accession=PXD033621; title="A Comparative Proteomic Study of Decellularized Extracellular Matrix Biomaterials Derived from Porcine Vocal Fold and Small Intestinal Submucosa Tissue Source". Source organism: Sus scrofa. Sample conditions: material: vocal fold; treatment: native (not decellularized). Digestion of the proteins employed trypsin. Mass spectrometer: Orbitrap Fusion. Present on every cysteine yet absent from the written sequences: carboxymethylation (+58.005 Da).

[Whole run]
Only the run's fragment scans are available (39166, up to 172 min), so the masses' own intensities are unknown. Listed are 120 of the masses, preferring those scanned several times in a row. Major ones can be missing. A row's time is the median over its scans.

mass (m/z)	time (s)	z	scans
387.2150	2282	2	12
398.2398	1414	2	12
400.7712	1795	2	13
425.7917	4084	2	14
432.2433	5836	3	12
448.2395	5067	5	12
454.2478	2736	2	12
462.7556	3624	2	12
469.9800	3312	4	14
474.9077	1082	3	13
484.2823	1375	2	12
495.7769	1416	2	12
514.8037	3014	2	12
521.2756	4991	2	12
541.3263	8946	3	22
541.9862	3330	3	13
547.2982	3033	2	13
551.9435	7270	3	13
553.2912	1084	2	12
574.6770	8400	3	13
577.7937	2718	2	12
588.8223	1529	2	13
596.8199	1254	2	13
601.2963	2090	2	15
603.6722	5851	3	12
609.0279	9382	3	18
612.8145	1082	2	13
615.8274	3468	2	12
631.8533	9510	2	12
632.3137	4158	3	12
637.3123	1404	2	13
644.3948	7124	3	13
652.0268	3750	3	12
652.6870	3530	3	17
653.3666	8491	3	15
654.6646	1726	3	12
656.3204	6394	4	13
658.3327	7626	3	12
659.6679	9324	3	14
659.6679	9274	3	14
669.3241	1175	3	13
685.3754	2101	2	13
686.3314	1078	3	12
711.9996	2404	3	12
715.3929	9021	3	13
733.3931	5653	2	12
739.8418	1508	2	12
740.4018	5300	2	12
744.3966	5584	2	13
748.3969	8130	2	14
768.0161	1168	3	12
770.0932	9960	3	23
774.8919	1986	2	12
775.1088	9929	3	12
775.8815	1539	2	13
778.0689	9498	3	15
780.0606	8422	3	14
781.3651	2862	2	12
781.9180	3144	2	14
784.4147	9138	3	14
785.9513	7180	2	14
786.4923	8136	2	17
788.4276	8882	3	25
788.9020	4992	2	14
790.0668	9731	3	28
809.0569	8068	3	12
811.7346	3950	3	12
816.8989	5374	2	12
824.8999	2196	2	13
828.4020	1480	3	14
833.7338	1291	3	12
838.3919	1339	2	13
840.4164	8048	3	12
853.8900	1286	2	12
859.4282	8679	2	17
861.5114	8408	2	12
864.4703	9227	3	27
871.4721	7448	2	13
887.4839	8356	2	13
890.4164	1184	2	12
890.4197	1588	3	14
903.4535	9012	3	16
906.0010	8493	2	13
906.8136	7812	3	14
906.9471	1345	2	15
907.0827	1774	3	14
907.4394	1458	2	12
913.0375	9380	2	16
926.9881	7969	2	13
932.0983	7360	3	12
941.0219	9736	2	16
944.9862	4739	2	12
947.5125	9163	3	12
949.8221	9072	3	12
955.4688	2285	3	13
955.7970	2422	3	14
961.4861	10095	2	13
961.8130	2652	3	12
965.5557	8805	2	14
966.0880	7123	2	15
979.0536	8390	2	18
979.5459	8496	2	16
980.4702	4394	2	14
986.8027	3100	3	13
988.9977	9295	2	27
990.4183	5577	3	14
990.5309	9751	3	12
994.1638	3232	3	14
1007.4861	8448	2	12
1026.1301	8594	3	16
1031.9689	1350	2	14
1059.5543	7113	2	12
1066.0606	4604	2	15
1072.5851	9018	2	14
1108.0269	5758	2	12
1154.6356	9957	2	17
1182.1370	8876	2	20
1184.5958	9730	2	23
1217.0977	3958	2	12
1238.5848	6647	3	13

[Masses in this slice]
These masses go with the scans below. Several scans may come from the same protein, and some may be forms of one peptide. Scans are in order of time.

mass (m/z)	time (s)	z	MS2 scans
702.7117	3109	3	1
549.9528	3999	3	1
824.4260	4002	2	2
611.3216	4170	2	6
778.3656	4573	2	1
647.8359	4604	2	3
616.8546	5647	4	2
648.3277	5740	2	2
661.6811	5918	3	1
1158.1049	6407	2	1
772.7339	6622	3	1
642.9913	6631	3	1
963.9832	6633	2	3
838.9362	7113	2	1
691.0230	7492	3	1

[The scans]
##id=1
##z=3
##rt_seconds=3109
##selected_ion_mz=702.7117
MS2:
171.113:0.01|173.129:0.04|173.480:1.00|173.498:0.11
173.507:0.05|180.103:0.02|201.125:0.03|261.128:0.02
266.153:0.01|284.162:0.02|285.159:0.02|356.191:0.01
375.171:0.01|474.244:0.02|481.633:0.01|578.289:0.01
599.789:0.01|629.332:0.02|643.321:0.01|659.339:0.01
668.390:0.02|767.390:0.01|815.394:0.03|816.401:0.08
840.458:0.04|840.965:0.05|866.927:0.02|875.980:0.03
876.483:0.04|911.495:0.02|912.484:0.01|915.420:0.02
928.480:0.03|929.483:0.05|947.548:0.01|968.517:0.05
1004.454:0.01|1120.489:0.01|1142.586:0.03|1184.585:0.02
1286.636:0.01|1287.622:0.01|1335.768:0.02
Marked peaks:
y18^2+ 968.517
y15^2+ M+1 840.965
y16^2+ M+1 876.483
y15^2+ 840.458
y16^2+ 875.980
y11 1335.768
b3 285.159
y11^2+ 668.390
y17^2+ 911.495
b2 171.113
b4 356.191
y8 947.548
Top hit: AVNAAGASEPKYYSQPILVK
Probability correct: 0.90
Probable co-eluting peptide: IM(+15.99)NVIGEPIDER/2 at m/z 701.36, with b2 261.128, b3 375.171, b4 474.244, y5 629.332, y7 815.394, y8 928.480

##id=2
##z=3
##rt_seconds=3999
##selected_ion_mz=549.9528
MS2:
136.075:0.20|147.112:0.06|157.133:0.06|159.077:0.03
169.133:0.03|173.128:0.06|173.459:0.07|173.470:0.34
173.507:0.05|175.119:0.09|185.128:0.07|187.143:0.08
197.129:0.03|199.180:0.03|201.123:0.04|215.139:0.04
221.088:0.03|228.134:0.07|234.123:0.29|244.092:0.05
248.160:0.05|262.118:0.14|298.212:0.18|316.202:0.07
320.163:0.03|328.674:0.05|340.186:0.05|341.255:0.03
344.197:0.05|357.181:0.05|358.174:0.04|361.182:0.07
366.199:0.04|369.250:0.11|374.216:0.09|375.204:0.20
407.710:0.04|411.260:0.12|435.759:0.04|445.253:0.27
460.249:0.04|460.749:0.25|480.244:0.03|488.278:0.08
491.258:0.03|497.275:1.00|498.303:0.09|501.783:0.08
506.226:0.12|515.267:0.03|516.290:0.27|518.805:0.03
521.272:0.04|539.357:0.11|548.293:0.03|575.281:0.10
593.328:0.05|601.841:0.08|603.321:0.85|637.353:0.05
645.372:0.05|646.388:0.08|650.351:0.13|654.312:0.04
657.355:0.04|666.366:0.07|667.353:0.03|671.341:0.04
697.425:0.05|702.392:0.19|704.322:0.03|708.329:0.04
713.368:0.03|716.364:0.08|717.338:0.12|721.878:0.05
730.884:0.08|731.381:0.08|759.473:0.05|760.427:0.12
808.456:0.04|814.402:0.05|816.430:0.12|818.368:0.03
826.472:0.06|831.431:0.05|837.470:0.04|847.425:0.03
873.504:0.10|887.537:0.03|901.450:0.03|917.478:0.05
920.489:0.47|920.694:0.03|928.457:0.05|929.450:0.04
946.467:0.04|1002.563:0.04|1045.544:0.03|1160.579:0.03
Marked peaks:
b5 603.321
a2 234.123
y5 516.290
y4 445.253
b3 375.204
y7 702.392
b2 262.118
y8 816.430
y3 374.216
y1 175.119
b6 731.381
b4 488.278
y3-17 357.181
b8-18 928.457
y9 917.478
b7-18 814.402
b8 946.467
b3-17 358.174
b8-17 929.450
b6-18 713.368
y11 1160.579
b9 1045.544
Top hit: NFILDQTNVSAAAQR
Probability correct: 0.99

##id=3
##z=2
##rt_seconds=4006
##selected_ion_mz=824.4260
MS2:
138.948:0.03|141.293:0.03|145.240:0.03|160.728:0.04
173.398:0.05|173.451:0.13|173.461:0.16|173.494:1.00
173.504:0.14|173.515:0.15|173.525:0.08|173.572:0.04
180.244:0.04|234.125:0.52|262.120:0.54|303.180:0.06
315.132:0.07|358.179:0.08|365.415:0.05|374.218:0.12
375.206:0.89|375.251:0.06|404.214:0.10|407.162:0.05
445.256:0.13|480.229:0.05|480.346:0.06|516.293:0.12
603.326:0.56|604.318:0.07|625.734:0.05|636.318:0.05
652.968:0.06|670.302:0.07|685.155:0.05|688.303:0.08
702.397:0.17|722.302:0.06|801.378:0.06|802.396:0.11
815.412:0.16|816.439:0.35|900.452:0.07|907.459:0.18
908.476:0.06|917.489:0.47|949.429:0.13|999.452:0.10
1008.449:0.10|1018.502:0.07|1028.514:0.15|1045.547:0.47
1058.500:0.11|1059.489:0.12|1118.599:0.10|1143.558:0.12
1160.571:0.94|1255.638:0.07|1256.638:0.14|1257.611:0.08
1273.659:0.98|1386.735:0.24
The same neutral mass as scan 2, in a different charge state and at about the same time. The peaks in common include that scan's b9, y3, y4, y5, y7, y8, y9 and y11.
Marked peaks:
y12 1273.659
y11 1160.571
b3 375.206
y6 603.326
b2 262.120
a2 234.125
y9 917.489
b9 1045.547
y8 816.439
y13 1386.735
y7 702.397
b9-17 1028.514
b12-18 1256.638
y4 445.256
y3 374.218
y5 516.293
y11-17 1143.558
b12-17 1257.611
b3-17 358.179
y12-18 1255.638
y2 303.180
Top hit: NFILDQTNVSAAAQR
Probability correct: 0.99

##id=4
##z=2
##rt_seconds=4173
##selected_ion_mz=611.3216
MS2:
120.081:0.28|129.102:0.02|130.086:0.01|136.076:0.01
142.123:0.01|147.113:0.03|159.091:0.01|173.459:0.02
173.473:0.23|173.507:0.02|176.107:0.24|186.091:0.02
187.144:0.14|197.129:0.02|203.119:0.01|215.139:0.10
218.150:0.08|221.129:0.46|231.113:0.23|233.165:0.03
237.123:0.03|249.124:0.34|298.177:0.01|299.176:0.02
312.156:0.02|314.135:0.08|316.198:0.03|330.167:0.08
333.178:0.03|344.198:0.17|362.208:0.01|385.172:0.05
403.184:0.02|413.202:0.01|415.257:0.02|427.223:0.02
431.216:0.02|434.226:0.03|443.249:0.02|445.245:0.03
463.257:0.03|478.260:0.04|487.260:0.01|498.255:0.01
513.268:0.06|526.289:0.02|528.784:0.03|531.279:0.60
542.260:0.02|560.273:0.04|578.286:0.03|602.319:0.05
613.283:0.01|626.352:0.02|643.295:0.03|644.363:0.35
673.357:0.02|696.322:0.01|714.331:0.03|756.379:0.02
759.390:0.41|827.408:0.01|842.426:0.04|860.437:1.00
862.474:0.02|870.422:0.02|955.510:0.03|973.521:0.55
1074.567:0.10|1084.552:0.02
Marked peaks:
y8 860.437
y5 531.279
y9 973.521
a2 221.129
y7 759.390
y6 644.363
b2 249.124
immonium F 120.081
b2-18 231.113
b3-18 344.198
int. TI-28 187.144
int. TI 215.139
y10 1074.567
y2 218.150
int. ITD 330.167
int. PTD 314.135
y5-18 513.268
p-18^2+ 602.319
int. PTDA 385.172
y9-18^2+ 478.260
b5-18 560.273
y8-18 842.426
y3 333.178
y10-18^2+ 528.784
y9-18 955.510
b4-18 445.245
b4 463.257
b5 578.286
y1 147.113
y4 434.226
y1-18 129.102
int. TDLP 427.223
int. ITD-18 312.156
b6-18 673.357
int. TITD 431.216
y6-18 626.352
int. TI-18 197.129
int. ITDL 443.249
y9^2+ 487.260
y1-17 130.086
b3 362.208
Top hit: FTITDLPTDAK
Probability correct: 0.99

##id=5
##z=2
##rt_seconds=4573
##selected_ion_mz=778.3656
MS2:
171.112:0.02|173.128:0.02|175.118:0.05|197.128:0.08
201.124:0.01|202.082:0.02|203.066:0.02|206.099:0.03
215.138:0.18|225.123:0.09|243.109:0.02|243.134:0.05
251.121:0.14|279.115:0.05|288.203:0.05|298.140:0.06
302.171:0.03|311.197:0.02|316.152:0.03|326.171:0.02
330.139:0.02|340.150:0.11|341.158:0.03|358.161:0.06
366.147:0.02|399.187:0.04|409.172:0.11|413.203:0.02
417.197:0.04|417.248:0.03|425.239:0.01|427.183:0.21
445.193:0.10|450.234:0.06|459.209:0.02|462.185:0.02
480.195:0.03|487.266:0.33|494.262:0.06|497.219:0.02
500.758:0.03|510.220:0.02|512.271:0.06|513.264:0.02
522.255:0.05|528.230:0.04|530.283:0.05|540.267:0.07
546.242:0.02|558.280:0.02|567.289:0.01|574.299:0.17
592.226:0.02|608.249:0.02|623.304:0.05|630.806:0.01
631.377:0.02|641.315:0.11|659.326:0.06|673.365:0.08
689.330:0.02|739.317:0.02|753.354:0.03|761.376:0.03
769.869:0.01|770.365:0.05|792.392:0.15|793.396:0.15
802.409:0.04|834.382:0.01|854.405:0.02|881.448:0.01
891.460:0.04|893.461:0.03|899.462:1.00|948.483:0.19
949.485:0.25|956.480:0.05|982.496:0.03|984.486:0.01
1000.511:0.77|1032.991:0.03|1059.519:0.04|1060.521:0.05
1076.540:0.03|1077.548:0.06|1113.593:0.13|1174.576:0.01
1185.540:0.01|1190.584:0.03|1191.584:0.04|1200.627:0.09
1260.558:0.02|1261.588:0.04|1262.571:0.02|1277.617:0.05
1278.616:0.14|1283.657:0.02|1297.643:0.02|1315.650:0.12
Marked peaks:
y8 948.483
y6 M+1 793.396
y6 792.392
a2 251.121
y2 288.203
y1 175.118
y11 1277.617
b2 279.115
y9-17 M+1 1060.521
y7 891.460
y9-17 1059.519
y3 417.248
y9 1076.540
b4 480.195
y10 1190.584
b3 366.147
b5 608.249
y5 631.377
b4-18 462.185
Top hit: MFSNQGVCTLEIR
Probability correct: 0.90

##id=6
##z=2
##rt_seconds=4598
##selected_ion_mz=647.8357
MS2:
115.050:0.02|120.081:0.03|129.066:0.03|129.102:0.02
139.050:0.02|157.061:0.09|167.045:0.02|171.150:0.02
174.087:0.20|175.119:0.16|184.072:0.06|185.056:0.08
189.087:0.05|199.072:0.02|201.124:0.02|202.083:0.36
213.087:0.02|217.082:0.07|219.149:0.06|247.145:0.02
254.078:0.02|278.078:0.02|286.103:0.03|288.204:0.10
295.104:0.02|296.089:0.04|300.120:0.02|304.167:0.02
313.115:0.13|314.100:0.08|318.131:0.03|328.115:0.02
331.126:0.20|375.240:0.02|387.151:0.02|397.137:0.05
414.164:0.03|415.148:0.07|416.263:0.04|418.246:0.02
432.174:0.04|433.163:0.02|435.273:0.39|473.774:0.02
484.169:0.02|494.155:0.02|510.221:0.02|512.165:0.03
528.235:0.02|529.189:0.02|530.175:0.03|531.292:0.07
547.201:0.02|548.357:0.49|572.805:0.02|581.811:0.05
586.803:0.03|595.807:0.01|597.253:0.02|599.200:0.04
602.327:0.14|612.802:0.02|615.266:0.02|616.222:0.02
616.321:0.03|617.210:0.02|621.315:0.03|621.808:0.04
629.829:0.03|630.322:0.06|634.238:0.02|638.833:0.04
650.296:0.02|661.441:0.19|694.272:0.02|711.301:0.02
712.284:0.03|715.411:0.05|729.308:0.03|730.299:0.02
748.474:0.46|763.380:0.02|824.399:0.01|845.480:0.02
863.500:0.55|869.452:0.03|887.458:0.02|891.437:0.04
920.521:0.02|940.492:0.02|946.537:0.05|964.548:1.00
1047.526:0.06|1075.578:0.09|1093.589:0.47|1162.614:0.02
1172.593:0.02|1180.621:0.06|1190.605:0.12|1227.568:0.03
Marked peaks:
y8 964.548
y7 863.500
y4 548.357
y9 1093.589
y6 748.474
y3 435.273
b2 202.083
a2 174.087
b3 331.126
y5 661.441
y1 175.119
b3-18 313.115
y2 288.204
y9-18 1075.578
b2-17 185.056
b3-17 314.100
b4-17 415.148
int. SE 217.082
b2-18 184.072
y10 1180.621
y8-18 946.537
y10-18^2+ 581.811
int. SE-28 189.087
b4 432.174
p-18^2+ 638.833
b4-18 414.164
immonium F 120.081
b7-18 729.308
b5-17 530.175
int. SET 318.131
b6-17 617.210
y10-18 1162.614
y3-17 418.246
b6-18 616.222
y8-18^2+ 473.774
int. SE-18 199.072
int. SET-18 300.120
b6 634.238
b5 547.201
b5-18 529.189
int. SI 201.124
Top hit: NSETDSIIFIR
Probability correct: 0.99

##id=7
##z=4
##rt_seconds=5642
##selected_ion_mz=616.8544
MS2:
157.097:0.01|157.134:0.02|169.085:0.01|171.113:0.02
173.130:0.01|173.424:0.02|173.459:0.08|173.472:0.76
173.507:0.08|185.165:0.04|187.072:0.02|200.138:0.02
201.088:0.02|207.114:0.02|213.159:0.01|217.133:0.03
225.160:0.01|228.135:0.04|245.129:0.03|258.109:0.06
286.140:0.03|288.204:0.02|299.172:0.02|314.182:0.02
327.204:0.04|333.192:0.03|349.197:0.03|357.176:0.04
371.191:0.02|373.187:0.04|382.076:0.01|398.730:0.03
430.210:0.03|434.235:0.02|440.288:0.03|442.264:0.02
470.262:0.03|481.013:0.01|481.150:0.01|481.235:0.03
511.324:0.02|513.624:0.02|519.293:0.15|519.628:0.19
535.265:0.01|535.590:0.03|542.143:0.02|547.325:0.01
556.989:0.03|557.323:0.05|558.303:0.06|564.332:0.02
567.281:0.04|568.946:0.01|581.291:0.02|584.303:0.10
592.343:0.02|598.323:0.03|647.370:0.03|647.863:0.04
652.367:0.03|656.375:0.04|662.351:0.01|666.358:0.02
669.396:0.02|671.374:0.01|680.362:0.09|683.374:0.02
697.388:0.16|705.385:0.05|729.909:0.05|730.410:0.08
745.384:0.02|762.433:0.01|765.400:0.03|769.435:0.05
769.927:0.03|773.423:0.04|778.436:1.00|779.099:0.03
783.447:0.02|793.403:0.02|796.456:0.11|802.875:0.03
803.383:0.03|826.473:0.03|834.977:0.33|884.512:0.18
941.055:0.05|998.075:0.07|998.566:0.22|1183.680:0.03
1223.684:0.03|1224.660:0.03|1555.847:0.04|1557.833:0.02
Marked peaks:
y13^2+ 778.436
y14^2+ 834.977
y8 998.566
y13^3+ M+1 519.628
y15^2+ 884.512
b7 697.388
y13^3+ 519.293
b8 796.456
b6 584.303
b7-17 680.362
y12^2+ M+1 730.410
y17^2+ 998.075
int. PFQGK 558.303
int. GEA 258.109
y12^2+ 729.909
y14^3+ M+1 557.323
y13-18^2+ 769.435
y16^2+ 941.055
y6 773.423
int. IN 228.135
y11^2+ 656.375
int. NLV 327.204
b6-17 567.281
b4 357.176
y11-17^2+ 647.863
int. LV-28 185.165
int. PFQ 373.187
int. PF-28 217.133
y13-17^2+ 769.927
y2 333.192
int. PF 245.129
y14^3+ 556.989
b5 470.262
b3 286.140
y11-18^2+ 647.370
int. PFQG 430.210
int. INLV 440.288
y10 1183.680
int. GEAI 371.191
y10^2+ 592.343
int. AIN 299.172
int. EA 201.088
int. GE 187.072
a7 669.396
y3 434.235
int. IN-28 200.138
a5 442.264
int. QGK 314.182
int. LV 213.159
y4 547.325
b2 157.097
Top hit: VGEAINLVIPFQGKPKPELTWK
Probability correct: 0.99

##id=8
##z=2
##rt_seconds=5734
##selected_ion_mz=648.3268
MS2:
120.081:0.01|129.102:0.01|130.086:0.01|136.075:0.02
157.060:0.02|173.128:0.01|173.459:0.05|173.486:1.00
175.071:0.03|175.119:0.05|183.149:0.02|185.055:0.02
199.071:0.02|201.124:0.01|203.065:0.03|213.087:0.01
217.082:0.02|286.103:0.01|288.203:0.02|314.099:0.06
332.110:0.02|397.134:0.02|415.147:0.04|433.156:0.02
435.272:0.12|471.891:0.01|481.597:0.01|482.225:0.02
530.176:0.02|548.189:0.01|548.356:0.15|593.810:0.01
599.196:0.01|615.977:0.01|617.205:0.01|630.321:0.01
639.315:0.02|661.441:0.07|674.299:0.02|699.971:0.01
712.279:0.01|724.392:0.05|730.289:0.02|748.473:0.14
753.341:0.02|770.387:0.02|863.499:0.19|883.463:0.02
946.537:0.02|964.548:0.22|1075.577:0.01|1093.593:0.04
Relative to scan 6, this peptide measures about 0.98 Da heavier. Recurring here: scan 6's y2, y3, y4, y5, y6, y7, y8 and y9. Shifted by that mass: scan 6's b2 to 203.065, b3 to 332.110, b4 to 433.156, b5 to 548.189.
Marked peaks:
y8 964.548
y7 863.499
y4 548.356
y6 748.473
y3 435.272
y5 661.441
b3-18 314.099
y1 175.119
y9 1093.593
b4-18 415.147
b2 203.065
a2 175.071
y2 288.203
b5-18 530.176
b4 433.156
int. SE-18 199.071
b7-18 730.289
y8-18 946.537
b3 332.110
b2-18 185.055
p-18^2+ 639.315
int. SE 217.082
immonium F 120.081
b6-18 617.205
y9-18 1075.577
b5 548.189
int. SI-28 173.128
int. SI 201.124
Top hit: N(+0.98)SETDSIIFIR
Probability correct: 0.99

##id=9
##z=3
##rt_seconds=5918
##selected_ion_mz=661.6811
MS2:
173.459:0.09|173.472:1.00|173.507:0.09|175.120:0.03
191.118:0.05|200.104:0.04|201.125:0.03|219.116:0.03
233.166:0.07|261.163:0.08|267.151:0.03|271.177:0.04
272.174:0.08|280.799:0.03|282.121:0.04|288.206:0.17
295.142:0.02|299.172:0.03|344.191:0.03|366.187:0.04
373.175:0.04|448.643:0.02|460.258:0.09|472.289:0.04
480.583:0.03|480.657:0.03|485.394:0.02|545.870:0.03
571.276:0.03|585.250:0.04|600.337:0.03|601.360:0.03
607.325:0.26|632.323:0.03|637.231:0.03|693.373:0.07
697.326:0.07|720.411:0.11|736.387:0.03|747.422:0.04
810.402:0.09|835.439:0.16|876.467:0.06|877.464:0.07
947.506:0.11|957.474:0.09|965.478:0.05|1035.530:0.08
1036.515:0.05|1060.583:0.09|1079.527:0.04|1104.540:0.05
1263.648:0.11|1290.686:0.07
Marked peaks:
y5 607.325
y2 288.206
y7 835.439
b14 1263.648
y19-18^2+ 947.506
y6 720.411
y4 460.258
b12 1035.530
b8 693.373
y12 1290.686
y2-17 271.177
b3 200.104
int. SGLD 373.175
int. GSH 282.121
b14^2+ 632.323
int. PTSGLD 571.276
b4 299.172
y1 175.120
Top hit: AGAVGSHLPTSGLDIFGDLR
Probability correct: 0.99

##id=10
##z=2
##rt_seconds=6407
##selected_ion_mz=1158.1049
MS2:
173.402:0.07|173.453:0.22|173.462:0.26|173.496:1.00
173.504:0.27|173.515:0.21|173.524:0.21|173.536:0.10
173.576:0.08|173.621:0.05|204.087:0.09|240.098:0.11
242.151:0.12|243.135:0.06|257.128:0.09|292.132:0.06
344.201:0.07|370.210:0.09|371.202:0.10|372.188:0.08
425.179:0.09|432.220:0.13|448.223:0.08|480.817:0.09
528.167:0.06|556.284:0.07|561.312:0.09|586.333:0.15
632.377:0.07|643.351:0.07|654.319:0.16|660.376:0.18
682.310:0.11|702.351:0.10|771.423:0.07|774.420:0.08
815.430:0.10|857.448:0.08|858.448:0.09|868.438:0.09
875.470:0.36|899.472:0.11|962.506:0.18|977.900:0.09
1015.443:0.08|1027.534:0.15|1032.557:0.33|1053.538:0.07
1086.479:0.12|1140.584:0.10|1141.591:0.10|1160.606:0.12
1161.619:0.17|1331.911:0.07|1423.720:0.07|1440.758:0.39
Marked peaks:
y13 1440.758
b8 875.470
y8 962.506
b6 660.376
y2-18 242.151
y7 815.430
y10-17 1141.591
y6 702.351
y3-17 371.202
b11-17 1140.584
b8-17 858.448
y3-18 370.210
b5 561.312
b7 774.420
int. GVNT 372.188
b8-18 857.448
int. YQGV 448.223
a6 632.377
y13-17 1423.720
b6-17 643.351
y5-17 556.284
int. PVF 344.201
y2-17 243.135
Top hit: VIYQGVNTPGQPVFLEGQQQL
Probability correct: 0.90

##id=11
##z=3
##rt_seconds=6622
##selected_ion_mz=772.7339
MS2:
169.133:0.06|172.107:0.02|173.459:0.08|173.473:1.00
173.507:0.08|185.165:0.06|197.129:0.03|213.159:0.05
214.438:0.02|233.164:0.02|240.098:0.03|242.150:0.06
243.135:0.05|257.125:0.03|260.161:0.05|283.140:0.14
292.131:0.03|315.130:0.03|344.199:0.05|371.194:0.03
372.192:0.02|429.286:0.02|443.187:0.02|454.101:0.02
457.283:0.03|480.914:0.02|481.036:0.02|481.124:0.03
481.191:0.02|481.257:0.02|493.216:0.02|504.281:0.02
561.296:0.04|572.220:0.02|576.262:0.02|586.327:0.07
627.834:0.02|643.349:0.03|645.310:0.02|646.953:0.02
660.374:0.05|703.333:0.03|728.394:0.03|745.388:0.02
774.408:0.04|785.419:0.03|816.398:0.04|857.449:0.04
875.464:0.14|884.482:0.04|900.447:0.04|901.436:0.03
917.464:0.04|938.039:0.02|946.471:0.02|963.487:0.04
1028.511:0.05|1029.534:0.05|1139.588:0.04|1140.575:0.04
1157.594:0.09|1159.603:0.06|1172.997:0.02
Against scan 10, the neutral mass is about 0.98 Da heavier. Recurring here: scan 10's b6, b7 and b8. Moved by the same mass: that scan's y6 to 703.333, y7 to 816.398, y8 to 963.487.
Marked peaks:
b8 875.464
int. PGQ 283.140
b11 1157.594
int. PVFLE 586.327
a2 185.165
y10 1159.603
y2-18 242.150
b6 660.374
y2-17 243.135
y2 260.161
int. PVF 344.199
b10 1029.534
b2 213.159
b8-18 857.449
b11-17 1140.575
b7 774.408
y7 816.398
y8 963.487
b5 561.296
b11-18 1139.588
int. PVFL 457.283
int. EGQ 315.130
y3-18 371.194
y6 703.333
b6-17 643.349
int. GQQ(+0.98)Q 443.187
b4 504.281
Top hit: VIYQGVNTPGQPVFLEGQQ(+0.98)QL
Probability correct: 0.55
Competing matches: VIYQGVNTPGQPVFLEGQ(+0.98)QQL (confidence 0.40)
Positional isomers that this scan does not fully resolve.

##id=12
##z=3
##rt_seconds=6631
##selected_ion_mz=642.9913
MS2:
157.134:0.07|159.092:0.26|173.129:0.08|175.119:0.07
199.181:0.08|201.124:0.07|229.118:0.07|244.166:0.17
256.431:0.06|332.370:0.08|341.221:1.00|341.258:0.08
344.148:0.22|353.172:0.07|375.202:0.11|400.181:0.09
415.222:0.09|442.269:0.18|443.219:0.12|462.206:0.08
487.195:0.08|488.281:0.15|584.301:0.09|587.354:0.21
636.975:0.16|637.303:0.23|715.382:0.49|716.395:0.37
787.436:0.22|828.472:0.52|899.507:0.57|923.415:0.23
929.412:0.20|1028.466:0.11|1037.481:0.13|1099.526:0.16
Marked peaks:
y3 341.221
y8 899.507
y7 828.472
y6 715.382
immonium W 159.092
b3 344.148
b8 929.412
y4 442.269
y2 244.166
b10 1099.526
b4 443.219
b9 1028.466
a4 415.222
int. WGEN 487.195
b2 229.118
a2 201.124
Top hit: IDDVWGENVALSWTPPK
Probability correct: 0.99

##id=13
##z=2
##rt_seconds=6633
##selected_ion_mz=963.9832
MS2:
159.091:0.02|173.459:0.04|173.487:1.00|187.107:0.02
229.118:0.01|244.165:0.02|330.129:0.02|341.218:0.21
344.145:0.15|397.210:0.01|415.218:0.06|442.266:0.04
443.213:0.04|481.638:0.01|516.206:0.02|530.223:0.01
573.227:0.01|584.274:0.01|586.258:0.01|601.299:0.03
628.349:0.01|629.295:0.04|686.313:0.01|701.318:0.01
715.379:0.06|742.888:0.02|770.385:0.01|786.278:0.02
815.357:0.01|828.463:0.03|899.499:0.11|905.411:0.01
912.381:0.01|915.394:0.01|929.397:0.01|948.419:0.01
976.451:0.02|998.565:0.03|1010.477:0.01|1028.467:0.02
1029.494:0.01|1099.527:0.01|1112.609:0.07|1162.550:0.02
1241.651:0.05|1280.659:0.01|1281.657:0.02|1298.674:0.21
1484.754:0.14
Same neutral mass as scan 12, in a different charge state and at about the same time. The peaks in common include that scan's b8, b9, y2, y3, y4, y6, y7 and y8.
Marked peaks:
y12 1298.674
y3 341.218
b3 344.145
y13 1484.754
y8 899.499
y10 1112.609
y6 715.379
a4 415.218
y11 1241.651
y4 442.266
b4 443.213
b5 629.295
y7 828.463
y9 998.565
a5 601.299
int. DDVW 516.206
int. DDV 330.129
y2 244.165
immonium W 159.091
b9 1028.467
y12-17 1281.657
y13^2+ 742.888
b6 686.313
b2 229.118
b8-17 912.381
y12-18 1280.659
y5 628.349
b8 929.397
b7 815.357
Top hit: IDDVWGENVALSWTPPK
Probability correct: 0.99

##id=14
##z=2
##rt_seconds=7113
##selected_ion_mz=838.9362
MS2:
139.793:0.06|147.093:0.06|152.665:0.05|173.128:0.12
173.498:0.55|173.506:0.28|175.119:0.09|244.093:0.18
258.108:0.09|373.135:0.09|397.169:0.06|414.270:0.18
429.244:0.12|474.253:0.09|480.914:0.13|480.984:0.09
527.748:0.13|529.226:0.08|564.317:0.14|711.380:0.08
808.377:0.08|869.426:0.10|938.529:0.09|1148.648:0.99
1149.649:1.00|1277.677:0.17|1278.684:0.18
Marked peaks:
y9 M+1 1149.649
y9 1148.648
y10 M+1 1278.684
y10 1277.677
y4 564.317
y1 175.119
int. DQE 373.135
b5 529.226
y5 711.380
Top hit: GVDQEPLNLFFIER
Probability correct: 0.90

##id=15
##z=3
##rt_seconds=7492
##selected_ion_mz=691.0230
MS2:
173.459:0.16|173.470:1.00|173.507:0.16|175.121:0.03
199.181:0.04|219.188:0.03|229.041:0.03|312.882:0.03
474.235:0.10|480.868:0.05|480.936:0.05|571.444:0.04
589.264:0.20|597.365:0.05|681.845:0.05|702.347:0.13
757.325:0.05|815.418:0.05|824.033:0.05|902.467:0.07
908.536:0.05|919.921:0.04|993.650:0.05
Marked peaks:
y5 589.264
y6 702.347
y4 474.235
y8 902.467
b5 597.365
a2 199.181
y1 175.121
Top hit: LLQEILENSESLLDSPDR
Probability correct: 0.90

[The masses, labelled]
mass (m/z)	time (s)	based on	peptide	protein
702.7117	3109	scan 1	AVNAAGASEPKYYSQPILVK	MYBPC1
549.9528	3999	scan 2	NFILDQTNVSAAAQR	Heterogeneous nuclear ribonucleoprotein U (A0A4X1T3W7)
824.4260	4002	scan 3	NFILDQTNVSAAAQR	Heterogeneous nuclear ribonucleoprotein U (A0A4X1T3W7)
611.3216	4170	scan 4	FTITDLPTDAK	MYBPC1
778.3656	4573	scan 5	MFSNQGVCTLEIR	MYBPC1
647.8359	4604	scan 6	NSETDSIIFIR	MYBPC1
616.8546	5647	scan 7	VGEAINLVIPFQGKPKPELTWK	MYBPC1
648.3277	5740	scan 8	N(+0.98)SETDSIIFIR	MYBPC1
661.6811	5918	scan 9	AGAVGSHLPTSGLDIFGDLR	Signal peptidase complex catalytic subunit SEC11 (A0A480QU32)
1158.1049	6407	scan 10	VIYQGVNTPGQPVFLEGQQQL	MYBPC1
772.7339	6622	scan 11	VIYQGVNTPGQPVFLEGQQ(+0.98)QL (site uncertain)	MYBPC1
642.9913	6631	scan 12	IDDVWGENVALSWTPPK	MYBPC1
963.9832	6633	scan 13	IDDVWGENVALSWTPPK	MYBPC1
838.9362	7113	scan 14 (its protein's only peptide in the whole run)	GVDQEPLNLFFIER	DSC3 (rests on one peptide)
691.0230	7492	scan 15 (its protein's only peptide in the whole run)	LLQEILENSESLLDSPDR	Junctophilin (A0A8D1KF37) (rests on one peptide)

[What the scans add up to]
- Scans 1, 4, 5, 6, 7, 8, 10, 11, 12 and 13: 7 peptides of Myosin-binding protein C, slow-type (MYBPC1, A0A4X1T308). These scans cover residues 870-880, 887-906, 928-949, 964-974, 1015-1031, 1170-1182 and 1213-1233 of its 1233 residues.